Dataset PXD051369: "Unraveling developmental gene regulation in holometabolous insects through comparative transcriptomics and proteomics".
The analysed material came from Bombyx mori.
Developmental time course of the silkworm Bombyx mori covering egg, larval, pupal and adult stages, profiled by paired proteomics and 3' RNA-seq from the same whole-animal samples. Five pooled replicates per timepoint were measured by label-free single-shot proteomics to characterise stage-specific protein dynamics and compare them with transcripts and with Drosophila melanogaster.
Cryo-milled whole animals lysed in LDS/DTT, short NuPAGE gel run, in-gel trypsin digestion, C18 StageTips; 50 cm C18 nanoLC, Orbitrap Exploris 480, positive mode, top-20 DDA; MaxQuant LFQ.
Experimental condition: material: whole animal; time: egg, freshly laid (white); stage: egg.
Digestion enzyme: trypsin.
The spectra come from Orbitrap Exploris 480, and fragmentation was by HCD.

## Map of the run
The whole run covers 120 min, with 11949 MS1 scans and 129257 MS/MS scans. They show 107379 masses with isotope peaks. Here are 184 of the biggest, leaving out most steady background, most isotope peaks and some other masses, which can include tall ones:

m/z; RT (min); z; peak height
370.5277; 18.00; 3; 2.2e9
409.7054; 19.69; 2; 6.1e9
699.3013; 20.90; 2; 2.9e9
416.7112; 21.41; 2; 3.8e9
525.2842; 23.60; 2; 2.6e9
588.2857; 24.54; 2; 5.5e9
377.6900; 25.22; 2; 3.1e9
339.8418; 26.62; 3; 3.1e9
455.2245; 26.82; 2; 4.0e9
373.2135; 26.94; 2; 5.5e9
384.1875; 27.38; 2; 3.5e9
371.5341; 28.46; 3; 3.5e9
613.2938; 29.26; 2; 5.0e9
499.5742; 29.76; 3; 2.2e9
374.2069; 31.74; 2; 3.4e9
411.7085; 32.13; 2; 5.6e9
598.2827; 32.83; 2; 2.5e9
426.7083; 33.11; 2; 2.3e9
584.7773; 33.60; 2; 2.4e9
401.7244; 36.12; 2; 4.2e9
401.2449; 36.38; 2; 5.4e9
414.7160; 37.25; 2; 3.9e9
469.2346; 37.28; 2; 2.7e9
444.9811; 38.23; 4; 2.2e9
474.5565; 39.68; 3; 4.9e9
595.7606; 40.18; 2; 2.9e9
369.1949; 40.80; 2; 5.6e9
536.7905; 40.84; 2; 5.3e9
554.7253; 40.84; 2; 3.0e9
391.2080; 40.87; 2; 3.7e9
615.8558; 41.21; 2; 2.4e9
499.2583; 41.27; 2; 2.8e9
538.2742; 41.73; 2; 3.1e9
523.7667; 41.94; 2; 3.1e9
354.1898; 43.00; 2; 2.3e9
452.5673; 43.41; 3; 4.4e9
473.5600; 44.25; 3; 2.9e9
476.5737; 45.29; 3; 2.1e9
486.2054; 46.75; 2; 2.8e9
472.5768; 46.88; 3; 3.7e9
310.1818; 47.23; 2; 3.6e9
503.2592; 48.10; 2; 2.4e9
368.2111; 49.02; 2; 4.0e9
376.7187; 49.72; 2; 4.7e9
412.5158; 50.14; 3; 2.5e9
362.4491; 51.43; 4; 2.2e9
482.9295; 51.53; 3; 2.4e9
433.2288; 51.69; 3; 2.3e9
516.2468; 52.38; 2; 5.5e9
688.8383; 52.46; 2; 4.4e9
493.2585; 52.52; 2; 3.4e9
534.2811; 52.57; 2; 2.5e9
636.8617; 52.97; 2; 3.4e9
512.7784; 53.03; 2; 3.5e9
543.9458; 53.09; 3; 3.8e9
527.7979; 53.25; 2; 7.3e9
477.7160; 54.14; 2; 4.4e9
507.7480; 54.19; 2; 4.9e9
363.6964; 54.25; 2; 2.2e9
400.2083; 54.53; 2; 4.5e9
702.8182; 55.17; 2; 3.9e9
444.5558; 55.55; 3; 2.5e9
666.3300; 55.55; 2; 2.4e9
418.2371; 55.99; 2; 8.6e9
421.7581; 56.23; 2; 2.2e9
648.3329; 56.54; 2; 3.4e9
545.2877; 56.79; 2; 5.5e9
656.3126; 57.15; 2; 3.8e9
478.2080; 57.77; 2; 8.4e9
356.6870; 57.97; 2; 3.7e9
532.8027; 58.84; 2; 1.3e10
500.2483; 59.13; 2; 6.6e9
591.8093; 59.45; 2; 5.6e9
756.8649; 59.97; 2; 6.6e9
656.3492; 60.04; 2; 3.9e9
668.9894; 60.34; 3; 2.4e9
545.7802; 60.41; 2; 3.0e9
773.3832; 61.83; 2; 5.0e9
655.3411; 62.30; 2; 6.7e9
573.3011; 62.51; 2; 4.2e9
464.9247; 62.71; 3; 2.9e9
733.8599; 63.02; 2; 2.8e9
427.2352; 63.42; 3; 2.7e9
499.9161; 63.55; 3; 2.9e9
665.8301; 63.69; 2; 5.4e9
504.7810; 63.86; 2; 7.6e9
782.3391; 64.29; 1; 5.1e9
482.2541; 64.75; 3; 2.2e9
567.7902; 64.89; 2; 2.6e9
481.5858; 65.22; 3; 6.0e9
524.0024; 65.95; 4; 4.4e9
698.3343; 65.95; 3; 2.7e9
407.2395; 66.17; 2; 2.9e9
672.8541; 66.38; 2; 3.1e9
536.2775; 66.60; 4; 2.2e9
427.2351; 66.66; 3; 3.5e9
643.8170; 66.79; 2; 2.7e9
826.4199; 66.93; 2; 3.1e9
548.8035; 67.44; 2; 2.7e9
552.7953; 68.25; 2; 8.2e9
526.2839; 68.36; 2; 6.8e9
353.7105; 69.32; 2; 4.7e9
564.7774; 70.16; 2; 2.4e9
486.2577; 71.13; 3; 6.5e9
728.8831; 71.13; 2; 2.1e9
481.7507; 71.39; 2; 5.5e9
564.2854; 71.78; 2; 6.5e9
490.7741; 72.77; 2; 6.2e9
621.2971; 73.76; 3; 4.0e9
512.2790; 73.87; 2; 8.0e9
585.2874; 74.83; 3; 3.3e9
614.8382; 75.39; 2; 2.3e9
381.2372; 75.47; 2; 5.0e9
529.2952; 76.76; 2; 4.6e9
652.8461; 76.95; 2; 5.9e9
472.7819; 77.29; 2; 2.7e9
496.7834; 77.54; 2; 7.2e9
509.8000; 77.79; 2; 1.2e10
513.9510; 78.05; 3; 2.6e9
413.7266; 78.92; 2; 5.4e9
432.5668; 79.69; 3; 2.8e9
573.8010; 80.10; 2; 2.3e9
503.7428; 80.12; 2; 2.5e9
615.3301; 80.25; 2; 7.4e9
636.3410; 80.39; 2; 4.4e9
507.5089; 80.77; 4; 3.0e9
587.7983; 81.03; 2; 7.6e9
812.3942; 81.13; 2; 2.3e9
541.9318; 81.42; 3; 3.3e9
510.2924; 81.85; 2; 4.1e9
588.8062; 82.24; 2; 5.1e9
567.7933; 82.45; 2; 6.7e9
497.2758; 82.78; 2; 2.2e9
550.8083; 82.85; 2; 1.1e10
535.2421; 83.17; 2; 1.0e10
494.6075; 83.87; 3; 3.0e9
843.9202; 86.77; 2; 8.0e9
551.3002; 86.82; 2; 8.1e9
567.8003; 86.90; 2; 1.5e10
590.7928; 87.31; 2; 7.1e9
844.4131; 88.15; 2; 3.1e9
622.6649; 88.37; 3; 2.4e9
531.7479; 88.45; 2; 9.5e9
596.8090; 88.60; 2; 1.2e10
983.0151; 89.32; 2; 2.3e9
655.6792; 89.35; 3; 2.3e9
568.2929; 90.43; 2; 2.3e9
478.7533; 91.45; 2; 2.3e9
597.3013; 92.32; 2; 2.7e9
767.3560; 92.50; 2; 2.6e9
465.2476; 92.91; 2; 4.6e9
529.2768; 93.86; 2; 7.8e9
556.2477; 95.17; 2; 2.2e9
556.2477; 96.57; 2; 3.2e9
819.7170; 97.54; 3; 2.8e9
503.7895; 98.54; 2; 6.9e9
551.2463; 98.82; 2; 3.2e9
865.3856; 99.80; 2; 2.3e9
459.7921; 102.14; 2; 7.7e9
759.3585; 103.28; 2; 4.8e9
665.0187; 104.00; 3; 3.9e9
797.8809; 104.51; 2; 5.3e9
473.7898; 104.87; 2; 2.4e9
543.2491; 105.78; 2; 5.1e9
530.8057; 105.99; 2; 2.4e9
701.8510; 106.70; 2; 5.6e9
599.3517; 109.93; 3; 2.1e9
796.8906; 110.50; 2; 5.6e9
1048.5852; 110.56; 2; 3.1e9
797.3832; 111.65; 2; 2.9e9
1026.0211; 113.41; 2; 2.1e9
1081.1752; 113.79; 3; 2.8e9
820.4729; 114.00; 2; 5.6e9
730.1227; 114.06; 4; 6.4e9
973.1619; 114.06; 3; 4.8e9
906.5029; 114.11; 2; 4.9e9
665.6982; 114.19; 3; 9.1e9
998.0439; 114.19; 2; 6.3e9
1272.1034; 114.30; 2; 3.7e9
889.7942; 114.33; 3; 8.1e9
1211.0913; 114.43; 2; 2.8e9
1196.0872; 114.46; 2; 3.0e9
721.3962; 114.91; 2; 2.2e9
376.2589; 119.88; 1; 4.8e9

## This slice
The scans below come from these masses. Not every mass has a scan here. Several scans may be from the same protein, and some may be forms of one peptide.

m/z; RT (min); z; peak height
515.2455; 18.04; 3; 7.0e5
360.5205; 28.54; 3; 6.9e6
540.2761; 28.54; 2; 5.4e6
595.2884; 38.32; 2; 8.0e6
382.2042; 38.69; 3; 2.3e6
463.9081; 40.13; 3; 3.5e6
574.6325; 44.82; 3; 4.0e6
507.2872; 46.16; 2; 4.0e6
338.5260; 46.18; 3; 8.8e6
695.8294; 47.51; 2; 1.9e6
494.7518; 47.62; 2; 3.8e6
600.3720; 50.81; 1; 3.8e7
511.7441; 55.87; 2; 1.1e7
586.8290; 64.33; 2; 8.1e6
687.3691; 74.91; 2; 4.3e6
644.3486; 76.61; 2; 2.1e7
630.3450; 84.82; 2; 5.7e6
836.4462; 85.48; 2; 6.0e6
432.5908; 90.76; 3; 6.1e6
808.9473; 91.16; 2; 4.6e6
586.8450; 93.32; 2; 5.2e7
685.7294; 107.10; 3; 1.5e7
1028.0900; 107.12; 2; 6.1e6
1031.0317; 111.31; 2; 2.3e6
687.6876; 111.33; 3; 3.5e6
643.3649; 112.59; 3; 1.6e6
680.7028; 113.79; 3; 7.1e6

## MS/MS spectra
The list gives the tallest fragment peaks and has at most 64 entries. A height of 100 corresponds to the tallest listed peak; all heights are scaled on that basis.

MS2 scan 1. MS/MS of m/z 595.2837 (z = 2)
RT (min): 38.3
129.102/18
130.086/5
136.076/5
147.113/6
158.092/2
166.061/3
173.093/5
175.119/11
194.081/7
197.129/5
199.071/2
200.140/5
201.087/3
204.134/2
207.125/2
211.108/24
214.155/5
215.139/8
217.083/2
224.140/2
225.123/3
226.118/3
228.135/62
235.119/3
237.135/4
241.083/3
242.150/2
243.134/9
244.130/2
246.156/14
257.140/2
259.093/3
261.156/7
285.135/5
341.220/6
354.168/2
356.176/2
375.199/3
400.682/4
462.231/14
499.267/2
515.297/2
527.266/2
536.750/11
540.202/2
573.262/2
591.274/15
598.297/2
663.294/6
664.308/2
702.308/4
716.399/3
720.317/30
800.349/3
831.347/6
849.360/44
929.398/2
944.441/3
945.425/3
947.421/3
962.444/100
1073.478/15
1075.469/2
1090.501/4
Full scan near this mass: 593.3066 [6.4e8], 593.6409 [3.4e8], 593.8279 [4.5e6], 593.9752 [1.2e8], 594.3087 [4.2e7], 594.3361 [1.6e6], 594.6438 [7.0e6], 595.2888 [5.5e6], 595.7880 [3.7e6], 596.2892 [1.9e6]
Annotation: y1 +R (175.119); y2 +A (246.156); y3 +E (375.199); y4 +S (462.231); y5 +E (591.274); y6 +E (720.317); y7 +E (849.360); y8 +L (962.444); y9 +Q (1090.501); b2 +VQ (228.135); b3 +L (341.220); y1-17 (158.092); y5-18 (573.262); y6-18 (702.308); y7-18 (831.347); y8-18 (944.441); y8-17 (945.425); y9-17 (1073.478); y9-18^2+ (536.750); b2-17 (211.108); a2 (200.140); int. EA-28 (173.093); int. ES-18 (199.071); int. EA (201.087); int. QL-28 (214.155); int. LE-28 (215.139); int. ES (217.083); int. LE-18 (225.123); int. EE-18 (241.083); int. QL (242.150); int. LE (243.134); int. EE (259.093)
Peptide: VQLEEESEAR, 0.90

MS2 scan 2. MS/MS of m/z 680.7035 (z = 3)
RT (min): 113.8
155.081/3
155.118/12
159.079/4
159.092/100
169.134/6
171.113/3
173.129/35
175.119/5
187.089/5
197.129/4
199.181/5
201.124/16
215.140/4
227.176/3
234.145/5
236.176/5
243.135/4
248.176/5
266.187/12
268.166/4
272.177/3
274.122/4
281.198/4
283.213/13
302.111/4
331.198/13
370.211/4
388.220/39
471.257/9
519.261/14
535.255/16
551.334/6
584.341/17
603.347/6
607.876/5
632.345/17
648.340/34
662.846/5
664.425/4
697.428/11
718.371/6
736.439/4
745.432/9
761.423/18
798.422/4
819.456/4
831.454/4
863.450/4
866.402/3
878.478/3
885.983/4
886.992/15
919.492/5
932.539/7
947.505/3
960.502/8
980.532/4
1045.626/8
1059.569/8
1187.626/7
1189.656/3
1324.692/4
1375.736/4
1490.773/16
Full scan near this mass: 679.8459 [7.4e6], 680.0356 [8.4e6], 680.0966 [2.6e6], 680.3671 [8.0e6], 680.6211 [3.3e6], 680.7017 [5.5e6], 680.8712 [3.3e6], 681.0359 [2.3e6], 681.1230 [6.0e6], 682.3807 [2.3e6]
Annotation: y1 +R (175.119); y5 (603.347); y6 +D (718.371); y7 +I (831.454); y8 +E (960.502); y9 +V (1059.569); y10 +Q (1187.626); y11 +H (1324.692); y11^2+ (662.846); y14^2+ +ASL (798.422); y16^2+ +LE (919.492); b2 +SL (201.124); a2 (173.129)
Peptide: SLLEASLHQVEIDLESVR with an M+2 precursor, 0.99

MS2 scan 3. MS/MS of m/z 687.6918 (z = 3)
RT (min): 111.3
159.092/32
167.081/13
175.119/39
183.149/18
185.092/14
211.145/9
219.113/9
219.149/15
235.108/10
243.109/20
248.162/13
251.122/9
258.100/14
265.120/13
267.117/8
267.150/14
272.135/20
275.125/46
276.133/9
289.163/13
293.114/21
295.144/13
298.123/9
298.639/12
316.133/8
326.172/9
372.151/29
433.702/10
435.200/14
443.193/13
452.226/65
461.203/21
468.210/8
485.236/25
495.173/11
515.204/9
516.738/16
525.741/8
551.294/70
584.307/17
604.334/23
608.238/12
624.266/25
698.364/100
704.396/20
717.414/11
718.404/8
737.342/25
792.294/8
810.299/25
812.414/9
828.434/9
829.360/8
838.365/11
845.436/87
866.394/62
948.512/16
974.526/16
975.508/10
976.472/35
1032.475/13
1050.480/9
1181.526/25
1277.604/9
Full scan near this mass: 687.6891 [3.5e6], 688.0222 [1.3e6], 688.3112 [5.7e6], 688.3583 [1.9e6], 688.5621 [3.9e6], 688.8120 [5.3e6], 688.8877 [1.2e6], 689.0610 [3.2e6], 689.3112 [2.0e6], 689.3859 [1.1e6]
Annotation: y2 +TK (248.162); y5 +DQL (604.334); y6 +I (717.414); y8 +EQ (974.526); b2 +NQ (243.109); b3 +E (372.151); b4 +I (485.236); b5 +V (584.307); b7 +ID (812.414); y7-17 (828.434); b4-17 (468.210)
Peptide: NQEIVIDFQEQIDQLTK, 0.90
Probable second peptide in the scan: HHWYLEPSMYESDVMFFVYNR, charge 4, m/z 688.31; its peaks: y1 (175.119); b2 (275.125); y2 (289.163); y3 (452.226); b3 (461.203); y4 (551.294); b4 (624.266); y5 (698.364); y6 (845.436); b6 (866.394); y7 (976.472); b8 (1050.480); b9 (1181.526); y10 (1277.604)

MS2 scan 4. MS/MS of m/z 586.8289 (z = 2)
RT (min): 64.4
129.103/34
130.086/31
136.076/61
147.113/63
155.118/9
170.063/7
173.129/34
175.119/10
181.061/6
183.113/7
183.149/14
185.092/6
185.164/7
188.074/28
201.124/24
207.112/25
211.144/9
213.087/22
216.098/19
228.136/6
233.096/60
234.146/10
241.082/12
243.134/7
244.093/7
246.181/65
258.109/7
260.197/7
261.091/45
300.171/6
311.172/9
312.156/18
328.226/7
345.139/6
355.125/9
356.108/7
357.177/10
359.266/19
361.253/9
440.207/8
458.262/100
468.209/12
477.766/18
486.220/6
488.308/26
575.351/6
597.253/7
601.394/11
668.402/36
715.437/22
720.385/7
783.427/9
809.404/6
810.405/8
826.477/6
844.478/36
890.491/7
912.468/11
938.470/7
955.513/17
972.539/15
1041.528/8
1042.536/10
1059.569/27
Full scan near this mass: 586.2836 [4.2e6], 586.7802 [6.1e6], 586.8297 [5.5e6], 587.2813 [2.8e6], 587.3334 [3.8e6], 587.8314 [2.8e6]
Annotation: y1 +K (147.113); y2 +V (246.181); y3 +L (359.266); y4 +E (488.308); y5 +I (601.394); y6 +N (715.437); y7 +E (844.478); y8 +Q (972.539); y9 +S (1059.569); b2 +LS (201.124); y1-18 (129.103); y1-17 (130.086); y8-17 (955.513); y8-18^2+ (477.766); y9-17 (1042.536); b2-18 (183.113); b3-18 (311.172); b3-17 (312.156); a2 (173.129); int. SQE (345.139); int. ENI (357.177); int. ENIE (486.220)
Peptide: LSQENIELVK, 0.99

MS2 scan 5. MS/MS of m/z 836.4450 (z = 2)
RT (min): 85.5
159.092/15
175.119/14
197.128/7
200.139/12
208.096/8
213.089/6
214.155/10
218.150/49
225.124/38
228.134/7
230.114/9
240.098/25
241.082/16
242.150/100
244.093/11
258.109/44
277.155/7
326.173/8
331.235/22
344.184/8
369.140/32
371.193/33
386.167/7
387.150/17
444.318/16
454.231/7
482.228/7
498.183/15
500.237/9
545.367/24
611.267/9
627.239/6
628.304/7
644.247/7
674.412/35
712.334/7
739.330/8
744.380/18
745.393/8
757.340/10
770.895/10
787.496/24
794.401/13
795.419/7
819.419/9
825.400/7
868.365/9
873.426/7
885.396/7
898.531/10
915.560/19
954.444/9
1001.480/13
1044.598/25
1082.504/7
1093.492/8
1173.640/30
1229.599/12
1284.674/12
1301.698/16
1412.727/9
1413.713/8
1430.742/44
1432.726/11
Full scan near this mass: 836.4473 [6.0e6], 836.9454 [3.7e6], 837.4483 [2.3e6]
Annotation: y2 +AK (218.150); y3 +I (331.235); y4 +L (444.318); y5 +T (545.367); y6 +E (674.412); y7 +I (787.496); y8 +Q (915.560); y9 +E (1044.598); y10 +E (1173.640); y11 +Q (1301.698); y12 +E (1430.742); b2 +IQ (242.150); b3 +E (371.193); b6 +QEE (757.340); b7 +Q (885.396); y2-18 (200.139); y8-17 (898.531); y11-17 (1284.674); y12-18 (1412.727); y12-17 (1413.713); y13-18^2+ (770.895); b2-17 (225.124); b4-17 (482.228); b5-17 (611.267); b6-18 (739.330); b7-17 (868.365); a2 (214.155); int. IET-18 (326.173); int. IET (344.184); int. EQE-18 (369.140); int. QEQ (386.167); int. EQE (387.150); int. EEQI (500.237)
Peptide: IQEQEEQIETLIAK, 0.99
Probable second peptide in the scan: AADWNLQEPQWTGR, charge 2, m/z 836.40; its peaks: y1 (175.119); b3 (258.109); y6 (744.380); y7 (873.426); y8 (1001.480)

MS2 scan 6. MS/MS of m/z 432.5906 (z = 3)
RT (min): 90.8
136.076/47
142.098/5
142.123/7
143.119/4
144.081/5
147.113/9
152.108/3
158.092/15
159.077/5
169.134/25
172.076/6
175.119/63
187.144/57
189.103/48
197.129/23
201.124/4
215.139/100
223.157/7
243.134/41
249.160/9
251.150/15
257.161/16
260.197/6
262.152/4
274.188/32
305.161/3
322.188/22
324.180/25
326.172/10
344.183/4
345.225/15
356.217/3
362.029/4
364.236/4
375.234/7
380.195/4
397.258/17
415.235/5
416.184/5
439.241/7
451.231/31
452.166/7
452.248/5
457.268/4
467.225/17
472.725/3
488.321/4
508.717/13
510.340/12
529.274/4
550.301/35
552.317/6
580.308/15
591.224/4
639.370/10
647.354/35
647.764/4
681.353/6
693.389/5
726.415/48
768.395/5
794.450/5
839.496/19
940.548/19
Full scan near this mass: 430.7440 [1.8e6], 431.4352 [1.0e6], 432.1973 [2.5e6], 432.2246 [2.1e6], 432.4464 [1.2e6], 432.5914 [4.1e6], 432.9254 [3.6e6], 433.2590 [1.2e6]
Annotation: y1 +K (147.113); y2 +I (260.197); y3 +H (397.258); y4 +L (510.340); y6 +SE (726.415); y7 +I (839.496); y8 +T (940.548); b2 +LE (243.134); b3 +I (356.217); b4 +T (457.268); a2 (215.139); int. EIT-18 (326.172); int. EIT (344.183); int. LHI (364.236); int. ELH (380.195); int. SELH (467.225)
Peptide: LEITISELHIK, 0.99

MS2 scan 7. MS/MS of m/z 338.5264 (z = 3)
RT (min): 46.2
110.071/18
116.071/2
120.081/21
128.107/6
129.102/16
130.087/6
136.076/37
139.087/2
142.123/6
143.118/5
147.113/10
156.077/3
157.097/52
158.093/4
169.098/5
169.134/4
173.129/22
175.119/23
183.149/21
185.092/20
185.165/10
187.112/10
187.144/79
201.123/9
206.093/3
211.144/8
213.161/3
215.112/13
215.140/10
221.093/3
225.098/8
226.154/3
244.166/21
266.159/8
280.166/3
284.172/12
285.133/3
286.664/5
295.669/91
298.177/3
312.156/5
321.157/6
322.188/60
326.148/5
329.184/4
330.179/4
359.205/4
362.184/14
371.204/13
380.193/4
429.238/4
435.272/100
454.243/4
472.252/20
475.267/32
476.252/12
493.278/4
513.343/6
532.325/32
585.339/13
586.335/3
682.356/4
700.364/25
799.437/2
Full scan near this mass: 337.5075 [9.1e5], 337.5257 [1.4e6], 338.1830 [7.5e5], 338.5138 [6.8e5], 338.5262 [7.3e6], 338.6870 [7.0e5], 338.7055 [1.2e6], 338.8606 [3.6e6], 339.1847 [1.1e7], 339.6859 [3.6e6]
Annotation: y1 +K (147.113); y2 +H (284.172); y3 +S (371.204); y4 +T (472.252); y5 +I (585.339); y6 +D (700.364); y7 +V (799.437); b2 +TI (215.140); b4 +VD (429.238); y1-18 (129.102); y1-17 (130.087); y2-18 (266.159); y4-18 (454.243); y6-18 (682.356); a2 (187.144); int. TSH (326.148); H immonium (110.071)
Peptide: TIVDITSHK, 0.99

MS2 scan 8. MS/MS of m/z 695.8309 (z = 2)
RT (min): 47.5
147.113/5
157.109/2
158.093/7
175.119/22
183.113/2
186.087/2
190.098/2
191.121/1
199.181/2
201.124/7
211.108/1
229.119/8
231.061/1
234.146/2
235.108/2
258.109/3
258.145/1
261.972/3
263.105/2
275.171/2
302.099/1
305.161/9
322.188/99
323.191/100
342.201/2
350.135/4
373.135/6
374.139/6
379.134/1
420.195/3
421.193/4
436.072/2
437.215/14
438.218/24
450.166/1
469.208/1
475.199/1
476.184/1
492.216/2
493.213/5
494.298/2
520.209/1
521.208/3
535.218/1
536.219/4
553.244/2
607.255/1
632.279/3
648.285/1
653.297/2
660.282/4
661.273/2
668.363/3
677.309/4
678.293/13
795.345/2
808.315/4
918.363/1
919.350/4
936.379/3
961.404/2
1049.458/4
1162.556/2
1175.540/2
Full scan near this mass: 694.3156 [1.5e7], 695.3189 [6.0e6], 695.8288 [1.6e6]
Annotation: y1 +K (147.113); y2 +Q (275.171); y5 +EED (648.285); y6 +C(+57.02) (808.315); y7 +Q (936.379); y8 +I (1049.458); b2 +EV (229.119); b3 +I (342.201); y2-17 (258.145); y7-18 (918.363); y7-17 (919.350); b2-18 (211.108); a2 (201.124)
Peptide: EVIIQC(+57.02)EEDQK, 0.90

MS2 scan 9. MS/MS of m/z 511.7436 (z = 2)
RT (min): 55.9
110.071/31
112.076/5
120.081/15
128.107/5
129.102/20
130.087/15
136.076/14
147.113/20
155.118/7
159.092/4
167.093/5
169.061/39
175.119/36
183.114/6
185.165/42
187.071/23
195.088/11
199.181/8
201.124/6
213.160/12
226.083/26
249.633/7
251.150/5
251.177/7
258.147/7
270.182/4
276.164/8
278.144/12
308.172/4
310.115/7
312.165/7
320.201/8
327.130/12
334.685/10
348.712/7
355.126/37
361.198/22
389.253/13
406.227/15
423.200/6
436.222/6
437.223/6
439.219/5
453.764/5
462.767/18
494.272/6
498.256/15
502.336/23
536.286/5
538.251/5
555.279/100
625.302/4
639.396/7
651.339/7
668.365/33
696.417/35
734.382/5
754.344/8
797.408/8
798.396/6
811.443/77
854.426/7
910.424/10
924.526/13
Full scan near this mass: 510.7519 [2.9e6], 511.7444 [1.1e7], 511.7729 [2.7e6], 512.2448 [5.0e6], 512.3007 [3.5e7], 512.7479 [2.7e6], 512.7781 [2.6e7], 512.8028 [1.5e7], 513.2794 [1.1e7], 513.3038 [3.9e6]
Annotation: y1 +R (175.119); y2 +W (361.198); y3 +H (498.256); y4 +G (555.279); y4^2+ (278.144); y5 +I (668.365); y5^2+ (334.685); y6 +E (797.408); y7 +G (854.426); b2 +AN(-17.03) (169.061); b3 +G (226.083); b4 +E (355.126); y4-17 (538.251); y5-17 (651.339); a4 (327.130); int. GH-28 (167.093); int. GE (187.071); int. GH (195.088); int. IGH (308.172); H immonium (110.071); W immonium (159.092)
Peptide: AN(-17.03)GEIGHWR, 0.75; else other, 0.25

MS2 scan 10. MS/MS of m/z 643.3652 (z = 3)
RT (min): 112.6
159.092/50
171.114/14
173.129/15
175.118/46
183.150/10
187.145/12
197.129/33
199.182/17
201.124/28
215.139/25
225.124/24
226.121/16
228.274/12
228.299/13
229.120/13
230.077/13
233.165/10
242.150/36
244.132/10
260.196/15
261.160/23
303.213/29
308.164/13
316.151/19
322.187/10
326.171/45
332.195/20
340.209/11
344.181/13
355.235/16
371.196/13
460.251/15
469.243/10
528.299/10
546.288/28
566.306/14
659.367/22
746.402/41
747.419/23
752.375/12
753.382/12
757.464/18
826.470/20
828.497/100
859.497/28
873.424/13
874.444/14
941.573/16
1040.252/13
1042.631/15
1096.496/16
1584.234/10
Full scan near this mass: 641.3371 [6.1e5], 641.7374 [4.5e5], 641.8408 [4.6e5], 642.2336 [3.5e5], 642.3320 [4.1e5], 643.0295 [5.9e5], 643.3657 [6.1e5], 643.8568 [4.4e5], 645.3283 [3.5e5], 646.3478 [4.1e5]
Annotation: y2 +NK (261.160); y3 +A (332.195); y5 +DV (546.288); y6 +L (659.367); y7 +S (746.402); y8 +L (859.497); b2 +LQ (242.150); b3 +I (355.235); b7 (826.470); y2-17 (244.132); b2-17 (225.124); int. SLD (316.151); int. ITE-18 (326.171); int. ITE (344.181)
Peptide: LQIQITELELSLDVANK with an M+1 precursor, 0.99

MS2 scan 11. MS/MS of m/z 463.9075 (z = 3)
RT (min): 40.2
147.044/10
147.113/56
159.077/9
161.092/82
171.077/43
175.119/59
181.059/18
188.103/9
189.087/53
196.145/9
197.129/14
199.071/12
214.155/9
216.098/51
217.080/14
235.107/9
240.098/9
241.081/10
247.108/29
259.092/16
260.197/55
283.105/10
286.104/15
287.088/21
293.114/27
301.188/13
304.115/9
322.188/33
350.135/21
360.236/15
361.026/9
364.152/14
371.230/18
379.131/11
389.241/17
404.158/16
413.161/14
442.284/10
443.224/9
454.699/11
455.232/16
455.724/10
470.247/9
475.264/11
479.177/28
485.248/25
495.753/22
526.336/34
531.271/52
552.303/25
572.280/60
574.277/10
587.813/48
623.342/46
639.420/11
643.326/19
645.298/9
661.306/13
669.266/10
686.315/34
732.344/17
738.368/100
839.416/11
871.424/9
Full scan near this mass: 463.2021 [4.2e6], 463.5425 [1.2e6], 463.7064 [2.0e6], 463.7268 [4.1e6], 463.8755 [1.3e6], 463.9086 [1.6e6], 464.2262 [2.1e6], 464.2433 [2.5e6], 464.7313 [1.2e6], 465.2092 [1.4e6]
Annotation: y1 +R (175.119); y8^2+ (495.753); y9^2+ +A (531.271); y10^2+ +I (587.813); b2 +SQ (216.098); y5-17 (645.298); y11-17^2+ (643.326); b2-17 (199.071); a2 (188.103); a3 (301.188)
Peptide: SQIASQLEDSRR, 0.90

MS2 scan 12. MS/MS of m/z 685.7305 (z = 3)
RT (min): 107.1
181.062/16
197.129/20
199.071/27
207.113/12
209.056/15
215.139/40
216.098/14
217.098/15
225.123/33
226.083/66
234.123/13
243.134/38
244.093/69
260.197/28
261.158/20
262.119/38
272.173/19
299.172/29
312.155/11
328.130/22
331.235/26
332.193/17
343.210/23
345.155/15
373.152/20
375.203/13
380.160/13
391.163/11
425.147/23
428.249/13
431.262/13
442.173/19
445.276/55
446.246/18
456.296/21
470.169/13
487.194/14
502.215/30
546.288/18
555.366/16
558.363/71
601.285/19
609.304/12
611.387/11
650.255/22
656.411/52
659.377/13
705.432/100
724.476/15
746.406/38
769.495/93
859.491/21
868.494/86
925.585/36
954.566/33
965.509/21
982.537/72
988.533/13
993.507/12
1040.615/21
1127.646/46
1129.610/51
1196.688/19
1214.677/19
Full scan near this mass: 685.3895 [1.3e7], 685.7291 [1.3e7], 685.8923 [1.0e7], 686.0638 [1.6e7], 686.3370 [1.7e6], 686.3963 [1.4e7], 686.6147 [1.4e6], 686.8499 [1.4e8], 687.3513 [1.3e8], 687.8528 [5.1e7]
Annotation: y2 +NK (261.158); y3 +A (332.193); y4 +V (431.262); y5 +D (546.288); y6 +L (659.377); y7 +S (746.406); y8 +L (859.491); y9 +E (988.533); b5 (611.387); b6 +I (724.476); b8 +TE (954.566); b10 +LE (1196.688)
Peptide: KLQIQITELELSLDVANK, 0.90

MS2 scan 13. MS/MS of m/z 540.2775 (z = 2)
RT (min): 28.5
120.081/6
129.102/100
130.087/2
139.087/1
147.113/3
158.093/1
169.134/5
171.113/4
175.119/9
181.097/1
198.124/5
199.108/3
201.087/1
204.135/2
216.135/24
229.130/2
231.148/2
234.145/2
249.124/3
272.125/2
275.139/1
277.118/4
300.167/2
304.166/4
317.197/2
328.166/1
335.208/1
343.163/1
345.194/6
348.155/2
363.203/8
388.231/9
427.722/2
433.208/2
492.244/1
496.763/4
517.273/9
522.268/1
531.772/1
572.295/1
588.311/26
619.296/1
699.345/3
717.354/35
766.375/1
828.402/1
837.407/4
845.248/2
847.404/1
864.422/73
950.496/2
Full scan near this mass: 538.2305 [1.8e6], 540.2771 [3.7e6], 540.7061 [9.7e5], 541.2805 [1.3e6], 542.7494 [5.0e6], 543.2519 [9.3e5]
Annotation: y1 +R (175.119); y3 +AA (317.197); y4 +A (388.231); y5 +E (517.273); y6 +A (588.311); y7 +E (717.354); y8 +F (864.422); y9^2+ +K (496.763); b2 +SK (216.135); b3 +F (363.203); b4 +E (492.244); y1-17 (158.093); y2-17 (229.130); y3-17 (300.167); y7-18 (699.345); b2-18 (198.124); b2-17 (199.108); b3-18 (345.194); a3 (335.208); int. EA (201.087); int. FE-28 (249.124); int. AEA (272.125); int. FE (277.118); int. AEAA (343.163); int. FEA (348.155); F immonium (120.081)
Peptide: SKFEAEAAAR, 0.99

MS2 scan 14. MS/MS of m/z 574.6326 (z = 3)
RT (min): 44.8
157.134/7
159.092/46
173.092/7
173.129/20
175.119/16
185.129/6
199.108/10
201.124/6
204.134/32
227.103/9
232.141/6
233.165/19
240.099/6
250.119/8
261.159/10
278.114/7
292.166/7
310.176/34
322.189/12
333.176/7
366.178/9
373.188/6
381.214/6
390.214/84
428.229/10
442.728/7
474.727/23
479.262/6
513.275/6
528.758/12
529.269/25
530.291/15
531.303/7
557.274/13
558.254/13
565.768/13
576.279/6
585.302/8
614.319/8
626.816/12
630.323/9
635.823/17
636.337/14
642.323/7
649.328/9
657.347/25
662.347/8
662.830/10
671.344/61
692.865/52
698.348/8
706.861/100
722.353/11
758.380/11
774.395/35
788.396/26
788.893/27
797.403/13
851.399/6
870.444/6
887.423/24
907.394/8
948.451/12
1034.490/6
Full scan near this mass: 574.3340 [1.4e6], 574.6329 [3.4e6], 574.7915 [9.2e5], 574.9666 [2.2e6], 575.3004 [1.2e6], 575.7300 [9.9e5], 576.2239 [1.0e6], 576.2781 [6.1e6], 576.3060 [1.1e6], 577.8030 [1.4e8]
Annotation: y2 +YK (310.176); y3 +A (381.214); b4 (513.275); b5 +E (642.323); b8^2+ +REE (528.758); b9^2+ +L (585.302); b10^2+ +T (635.823); b11^2+ +A (671.344); b12^2+ +A (706.861); b13^2+ +Y (788.396); y2-18 (292.166); y13-18^2+ (774.395); b10-18^2+ (626.816); b11-17^2+ (662.830); b12-17^2+ (698.348); b13^2+ isotope (788.893)
Peptide: RLENEREELTAAYK, 0.99

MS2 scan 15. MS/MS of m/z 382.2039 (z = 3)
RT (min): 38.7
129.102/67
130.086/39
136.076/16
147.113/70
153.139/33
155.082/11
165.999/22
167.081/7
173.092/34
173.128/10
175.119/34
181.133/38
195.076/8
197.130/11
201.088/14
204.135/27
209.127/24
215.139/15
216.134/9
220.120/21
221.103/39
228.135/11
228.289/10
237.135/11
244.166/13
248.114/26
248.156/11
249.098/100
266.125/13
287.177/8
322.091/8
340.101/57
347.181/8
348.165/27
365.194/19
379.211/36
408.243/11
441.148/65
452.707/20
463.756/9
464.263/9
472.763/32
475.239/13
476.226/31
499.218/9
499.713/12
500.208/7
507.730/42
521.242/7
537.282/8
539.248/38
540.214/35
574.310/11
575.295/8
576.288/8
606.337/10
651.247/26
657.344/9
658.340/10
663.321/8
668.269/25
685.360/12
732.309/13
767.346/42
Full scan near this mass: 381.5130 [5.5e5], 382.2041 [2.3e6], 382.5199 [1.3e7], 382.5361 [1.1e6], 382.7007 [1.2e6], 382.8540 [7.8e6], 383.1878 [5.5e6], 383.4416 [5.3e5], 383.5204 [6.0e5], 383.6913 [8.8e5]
Annotation: y1 +R (175.119); y4^2+ +EIR (287.177); y6^2+ +IE (408.243); y7^2+ +E (472.763); y8^2+ +E (537.282); b2 +AE (201.088); y5-17 (685.360); y7-18^2+ (463.756); a2 (173.092)
Peptide: AEEIEEIRR, 0.90

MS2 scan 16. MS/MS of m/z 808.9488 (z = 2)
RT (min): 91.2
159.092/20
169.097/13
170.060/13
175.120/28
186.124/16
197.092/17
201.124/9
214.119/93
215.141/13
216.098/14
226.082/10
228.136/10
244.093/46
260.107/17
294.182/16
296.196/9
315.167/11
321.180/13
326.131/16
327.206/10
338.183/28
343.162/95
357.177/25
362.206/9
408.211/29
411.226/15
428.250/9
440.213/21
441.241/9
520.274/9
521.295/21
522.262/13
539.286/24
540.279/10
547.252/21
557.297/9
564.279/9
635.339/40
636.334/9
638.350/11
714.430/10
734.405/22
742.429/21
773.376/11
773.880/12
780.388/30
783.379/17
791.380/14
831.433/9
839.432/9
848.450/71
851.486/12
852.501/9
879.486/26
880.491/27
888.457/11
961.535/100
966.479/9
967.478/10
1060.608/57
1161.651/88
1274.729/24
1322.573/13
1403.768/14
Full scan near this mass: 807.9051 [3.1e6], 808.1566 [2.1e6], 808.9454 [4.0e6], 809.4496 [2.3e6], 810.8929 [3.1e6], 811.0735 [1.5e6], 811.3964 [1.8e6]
Annotation: y3 +SSK (321.180); y4 +S (408.211); y5 +L (521.295); y6 +N (635.339); y7 +V (734.405); y8 +N (848.450); y9 +I (961.535); y10 +V (1060.608); y11 +T (1161.651); y12 +L (1274.729); y13 +E (1403.768); b2 +VN (214.119); b3 +E (343.162); b5 +LT (557.297); y8-17 (831.433); b2-17 (197.092); b3-17 (326.131); b5-18 (539.286); b6-18 (638.350); a2 (186.124); a3 (315.167); int. TV (201.124); int. LT (215.141); int. NE-28 (216.098); int. NE-18 (226.082); int. IN (228.136); int. NE (244.093); int. VIN (327.206); int. NEL (357.177); int. TVIN (428.250)
Peptide: VNELTVINVNLSSSK, 0.99

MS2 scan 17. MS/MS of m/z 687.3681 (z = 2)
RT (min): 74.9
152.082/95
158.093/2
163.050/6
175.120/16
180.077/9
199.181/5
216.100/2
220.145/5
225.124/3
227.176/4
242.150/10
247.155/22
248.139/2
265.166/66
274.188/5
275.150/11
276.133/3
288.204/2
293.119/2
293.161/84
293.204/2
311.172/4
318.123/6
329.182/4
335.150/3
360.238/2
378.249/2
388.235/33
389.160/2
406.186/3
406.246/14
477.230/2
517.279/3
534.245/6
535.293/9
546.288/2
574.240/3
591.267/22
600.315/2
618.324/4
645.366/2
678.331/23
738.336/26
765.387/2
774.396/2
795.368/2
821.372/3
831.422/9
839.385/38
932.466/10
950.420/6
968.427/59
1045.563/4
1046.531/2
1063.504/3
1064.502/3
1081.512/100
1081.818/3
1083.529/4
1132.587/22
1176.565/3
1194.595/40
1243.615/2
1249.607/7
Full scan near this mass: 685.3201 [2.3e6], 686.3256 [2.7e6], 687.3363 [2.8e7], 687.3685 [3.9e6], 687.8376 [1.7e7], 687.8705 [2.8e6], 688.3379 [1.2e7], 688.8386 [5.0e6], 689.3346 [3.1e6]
Annotation: y1 +R (175.120); y2 +I (288.204); y4 +EE (546.288); y5 +V (645.366); y6 +E (774.396); y7 +G (831.422); y8 +T (932.466); y9 +L (1045.563); y10 +S (1132.587); b2 +IQ (242.150); b3 +S (329.182); y1-17 (158.093); y11-17 (1243.615); b2-17 (225.124); b3-18 (311.172)
Peptide: IQSLTGEVEEIR, 0.90

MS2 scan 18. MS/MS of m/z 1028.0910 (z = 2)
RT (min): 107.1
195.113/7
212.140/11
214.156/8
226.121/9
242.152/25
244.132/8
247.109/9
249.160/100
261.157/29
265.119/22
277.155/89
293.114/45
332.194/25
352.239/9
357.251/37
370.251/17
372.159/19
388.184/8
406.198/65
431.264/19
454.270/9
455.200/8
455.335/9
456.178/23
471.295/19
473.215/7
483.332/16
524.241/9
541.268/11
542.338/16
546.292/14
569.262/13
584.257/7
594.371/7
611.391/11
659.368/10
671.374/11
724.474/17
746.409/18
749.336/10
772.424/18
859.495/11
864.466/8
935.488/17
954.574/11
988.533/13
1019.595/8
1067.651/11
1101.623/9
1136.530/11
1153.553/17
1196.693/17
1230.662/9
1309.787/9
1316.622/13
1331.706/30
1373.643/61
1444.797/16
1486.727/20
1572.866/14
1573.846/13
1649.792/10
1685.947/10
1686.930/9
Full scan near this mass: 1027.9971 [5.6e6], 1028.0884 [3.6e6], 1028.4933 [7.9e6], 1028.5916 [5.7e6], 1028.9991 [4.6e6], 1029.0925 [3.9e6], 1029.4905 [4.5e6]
Same neutral mass as scan 12, in a different charge state and at about the same time. Shared peaks include that scan's y2, y3, y4, y5, y6, y7, y8 and y9.
Annotation: y2 +NK (261.157); y3 +A (332.194); y4 +V (431.264); y5 +D (546.292); y6 +L (659.368); y7 +S (746.409); y8 +L (859.495); y9 +E (988.533); y10 +L (1101.623); y11 +E (1230.662); y12 +T (1331.706); y13 +I (1444.797); y14 +Q (1572.866); y15 +I (1685.947); b3 +KLQ (370.251); b4 +I (483.332); b5 +Q (611.391); b6 +I (724.474); b8 +TE (954.574); b9 +L (1067.651); b10 +E (1196.693); b11 +L (1309.787); y2-17 (244.132); b3-18 (352.239); b5-17 (594.371); a4 (455.335); prec-17^2+ (1019.595)
Peptide: KLQIQITELELSLDVANK, 0.99

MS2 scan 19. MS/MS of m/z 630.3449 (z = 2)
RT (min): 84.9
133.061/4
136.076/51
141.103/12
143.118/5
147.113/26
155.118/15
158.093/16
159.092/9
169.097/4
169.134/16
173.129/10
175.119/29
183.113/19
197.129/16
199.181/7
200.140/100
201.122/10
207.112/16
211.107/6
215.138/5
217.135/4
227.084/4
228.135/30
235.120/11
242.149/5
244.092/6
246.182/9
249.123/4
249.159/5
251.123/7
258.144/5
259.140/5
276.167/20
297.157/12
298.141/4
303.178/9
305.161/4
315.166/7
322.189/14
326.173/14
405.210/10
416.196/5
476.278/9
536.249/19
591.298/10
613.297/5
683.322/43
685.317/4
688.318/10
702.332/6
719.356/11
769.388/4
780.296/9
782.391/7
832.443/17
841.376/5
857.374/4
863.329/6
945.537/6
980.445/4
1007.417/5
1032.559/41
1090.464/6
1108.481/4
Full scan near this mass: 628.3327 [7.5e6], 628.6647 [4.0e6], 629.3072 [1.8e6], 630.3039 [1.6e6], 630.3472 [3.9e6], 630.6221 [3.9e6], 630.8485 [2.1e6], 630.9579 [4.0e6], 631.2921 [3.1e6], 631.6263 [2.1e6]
Annotation: y1 +K (147.113); y4 +SLE (476.278); y5 +D (591.298); y6 +Q (719.356); y7 +L (832.443); y8 +L (945.537); y9 +S (1032.559); b2 +NI (228.135); b3 +S (315.166); y2-18 (258.144); y6-17 (702.332); b2-17 (211.107); b3-18 (297.157); b3-17 (298.141); a2 (200.140)
Peptide: NISLLQDSLEK, 0.99

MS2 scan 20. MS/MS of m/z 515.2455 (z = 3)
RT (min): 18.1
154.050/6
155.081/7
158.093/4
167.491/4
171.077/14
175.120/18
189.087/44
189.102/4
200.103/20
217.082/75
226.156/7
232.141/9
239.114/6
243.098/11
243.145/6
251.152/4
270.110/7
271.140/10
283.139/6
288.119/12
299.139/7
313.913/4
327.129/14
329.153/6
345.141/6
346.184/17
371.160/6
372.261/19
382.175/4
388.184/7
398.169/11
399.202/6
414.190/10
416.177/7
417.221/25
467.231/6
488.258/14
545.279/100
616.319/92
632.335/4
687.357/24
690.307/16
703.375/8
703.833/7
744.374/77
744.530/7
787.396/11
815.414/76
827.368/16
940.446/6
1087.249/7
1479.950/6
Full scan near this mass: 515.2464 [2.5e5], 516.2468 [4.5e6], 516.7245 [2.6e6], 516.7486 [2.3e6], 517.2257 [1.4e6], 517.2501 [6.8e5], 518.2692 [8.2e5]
Annotation: y1 +R (175.120); y5 (690.307); y6 +H (827.368); y6^2+ (414.190); y7 +L (940.446); y11^2+ (703.833); b2 +HT (239.114); b4 +VE (467.231); y1-17 (158.093)
Peptide: HTVEHLHEEQER, 0.90

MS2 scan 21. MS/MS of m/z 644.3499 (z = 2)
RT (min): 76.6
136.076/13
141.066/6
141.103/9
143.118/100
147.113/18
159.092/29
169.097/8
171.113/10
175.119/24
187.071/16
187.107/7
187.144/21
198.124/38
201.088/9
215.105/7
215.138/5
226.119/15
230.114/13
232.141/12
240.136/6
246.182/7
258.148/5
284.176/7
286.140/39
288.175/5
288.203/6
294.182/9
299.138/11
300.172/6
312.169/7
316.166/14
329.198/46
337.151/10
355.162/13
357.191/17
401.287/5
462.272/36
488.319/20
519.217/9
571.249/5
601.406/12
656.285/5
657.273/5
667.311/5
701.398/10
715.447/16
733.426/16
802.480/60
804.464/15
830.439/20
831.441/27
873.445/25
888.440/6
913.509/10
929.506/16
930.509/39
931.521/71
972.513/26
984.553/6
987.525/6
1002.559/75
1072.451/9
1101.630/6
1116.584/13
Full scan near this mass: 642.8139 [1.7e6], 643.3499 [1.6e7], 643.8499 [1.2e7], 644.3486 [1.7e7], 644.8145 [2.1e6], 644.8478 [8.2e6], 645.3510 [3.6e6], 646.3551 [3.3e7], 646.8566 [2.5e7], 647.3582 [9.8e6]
Annotation: y1 +R (175.119); y2 +I (288.203); y3 +L (401.287); y4 +S (488.319); y5 +L (601.406); y6 +N (715.447); y7 +S (802.480); y8 +E (931.521); y9 +A (1002.559); y10 +V (1101.630); b2 +AD (187.071); b3 +V (286.140); y8-18 (913.509); y9-18 (984.553); a3 (258.148)
Peptide: ADVAESNLSLIR, 0.99

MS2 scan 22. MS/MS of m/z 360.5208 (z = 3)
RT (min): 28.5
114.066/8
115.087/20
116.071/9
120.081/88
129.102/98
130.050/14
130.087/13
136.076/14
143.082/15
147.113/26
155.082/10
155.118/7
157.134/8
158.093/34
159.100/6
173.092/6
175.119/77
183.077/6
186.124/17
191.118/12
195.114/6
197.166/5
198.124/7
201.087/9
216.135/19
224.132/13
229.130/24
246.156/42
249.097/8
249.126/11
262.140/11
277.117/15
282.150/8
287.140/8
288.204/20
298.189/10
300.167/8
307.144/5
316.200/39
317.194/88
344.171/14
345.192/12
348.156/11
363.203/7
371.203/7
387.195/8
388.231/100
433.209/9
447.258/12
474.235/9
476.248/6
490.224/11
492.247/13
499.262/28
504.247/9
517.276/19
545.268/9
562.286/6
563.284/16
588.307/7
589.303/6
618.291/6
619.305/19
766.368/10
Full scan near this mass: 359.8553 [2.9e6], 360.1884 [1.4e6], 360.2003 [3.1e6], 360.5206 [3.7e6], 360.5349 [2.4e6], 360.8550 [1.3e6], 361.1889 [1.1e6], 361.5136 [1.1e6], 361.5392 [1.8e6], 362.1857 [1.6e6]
The same neutral mass as scan 13, in a different charge state and at about the same time. The peaks in common include scan 13's b2, b3, b4, y1, y3, y4, y5 and y6.
Annotation: y1 +R (175.119); y2 +A (246.156); y3 +A (317.194); y3^2+ (159.100); y4 +A (388.231); y5 +E (517.276); y6 +A (588.307); b2 +SK (216.135); b3 +F (363.203); b4 +E (492.247); b5 +A (563.284); y1-17 (158.093); y2-17 (229.130); y3-17 (300.167); y4-17 (371.203); y5-18 (499.262); b2-18 (198.124); b3-18 (345.192); b4-18 (474.235); b5-18 (545.268); int. AA-28 (115.087); int. AA (143.082); int. EA-28 (173.092); int. EA-18 (183.077); int. EA (201.087); int. FE-28 (249.126); int. FE (277.117); int. FEA (348.156); int. KFEA (476.248); F immonium (120.081)
Peptide: SKFEAEAAAR, 0.99

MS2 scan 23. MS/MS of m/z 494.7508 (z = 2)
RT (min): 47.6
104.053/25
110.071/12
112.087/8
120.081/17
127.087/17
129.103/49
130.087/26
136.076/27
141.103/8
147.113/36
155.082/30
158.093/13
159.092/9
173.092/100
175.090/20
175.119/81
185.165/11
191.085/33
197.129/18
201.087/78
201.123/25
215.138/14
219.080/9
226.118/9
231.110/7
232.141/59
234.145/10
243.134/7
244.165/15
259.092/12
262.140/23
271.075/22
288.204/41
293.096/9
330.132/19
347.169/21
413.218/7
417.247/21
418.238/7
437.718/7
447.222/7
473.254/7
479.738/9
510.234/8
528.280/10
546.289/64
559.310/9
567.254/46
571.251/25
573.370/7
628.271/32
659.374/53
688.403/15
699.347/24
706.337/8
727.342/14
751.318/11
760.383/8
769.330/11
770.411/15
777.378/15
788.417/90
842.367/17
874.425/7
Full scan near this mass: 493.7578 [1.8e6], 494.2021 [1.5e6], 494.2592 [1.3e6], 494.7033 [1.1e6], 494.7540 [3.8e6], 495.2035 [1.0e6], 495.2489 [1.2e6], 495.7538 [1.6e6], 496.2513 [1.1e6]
Annotation: y1 +R (175.119); y2 +I (288.204); y3 +E (417.247); y4 +E (546.289); y5 +I (659.374); y6 +E (788.417); b2 +AE (201.087); b3 +E (330.132); y1-17 (158.093); y4-18 (528.280); y6-18 (770.411); a2 (173.092); R-17 immonium (112.087)
Peptide: AEEIEEIR, 0.99

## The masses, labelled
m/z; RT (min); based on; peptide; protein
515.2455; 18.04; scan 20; HTVEHLHEEQER; Paramyosin (B3VTP0)
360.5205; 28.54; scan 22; SKFEAEAAAR; Paramyosin (B3VTP0)
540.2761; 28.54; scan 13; SKFEAEAAAR; Paramyosin (B3VTP0)
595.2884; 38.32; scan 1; VQLEEESEAR; Paramyosin (B3VTP0)
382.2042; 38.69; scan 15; AEEIEEIRR; Paramyosin (B3VTP0)
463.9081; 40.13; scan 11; SQIASQLEDSRR; Paramyosin (B3VTP0)
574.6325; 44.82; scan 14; RLENEREELTAAYK; Paramyosin (B3VTP0)
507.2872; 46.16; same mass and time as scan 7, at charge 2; TIVDITSHK; Paramyosin (B3VTP0)
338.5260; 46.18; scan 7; TIVDITSHK; Paramyosin (B3VTP0)
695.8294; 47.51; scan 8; EVIIQC(+57.02)EEDQK; Paramyosin (B3VTP0)
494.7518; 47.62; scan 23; AEEIEEIR; Paramyosin (B3VTP0)
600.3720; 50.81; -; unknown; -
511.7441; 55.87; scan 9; AN(-17.03)GEIGHWR (uncertain); Paramyosin (B3VTP0), if the peptide is right
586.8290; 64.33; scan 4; LSQENIELVK; Paramyosin (B3VTP0)
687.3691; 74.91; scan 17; IQSLTGEVEEIR; Paramyosin (B3VTP0)
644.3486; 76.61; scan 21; ADVAESNLSLIR; Paramyosin (B3VTP0)
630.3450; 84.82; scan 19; NISLLQDSLEK; Paramyosin (B3VTP0)
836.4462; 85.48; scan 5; IQEQEEQIETLIAK; Paramyosin (B3VTP0)
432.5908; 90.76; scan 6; LEITISELHIK; Paramyosin (B3VTP0)
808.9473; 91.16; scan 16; VNELTVINVNLSSSK; Paramyosin (B3VTP0)
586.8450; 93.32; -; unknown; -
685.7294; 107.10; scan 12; KLQIQITELELSLDVANK; Paramyosin (B3VTP0)
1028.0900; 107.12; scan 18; KLQIQITELELSLDVANK; Paramyosin (B3VTP0)
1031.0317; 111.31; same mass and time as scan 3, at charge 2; NQEIVIDFQEQIDQLTK; Paramyosin (B3VTP0)
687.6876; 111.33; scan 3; NQEIVIDFQEQIDQLTK; Paramyosin (B3VTP0)
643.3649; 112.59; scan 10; LQIQITELELSLDVANK with an M+1 precursor; Paramyosin (B3VTP0)
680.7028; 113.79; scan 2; SLLEASLHQVEIDLESVR with an M+2 precursor; Paramyosin (B3VTP0)

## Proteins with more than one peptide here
- Scans 1, 2, 3, 4, 5, 6, 7, 8, 10, 11, 12, 13, 14, 15, 16, 17, 18, 19, 20, 21, 22 and 23: 20 peptides of Paramyosin (100174848, B3VTP0). These scans cover residues 121-137, 177-187, 194-202, 205-214, 231-242, 252-279, 298-316, 322-335, 457-470, 543-560, 604-615, 639-653, 690-701, 775-796 and 836-847 of its 878 residues. Scan 9 may belong here too.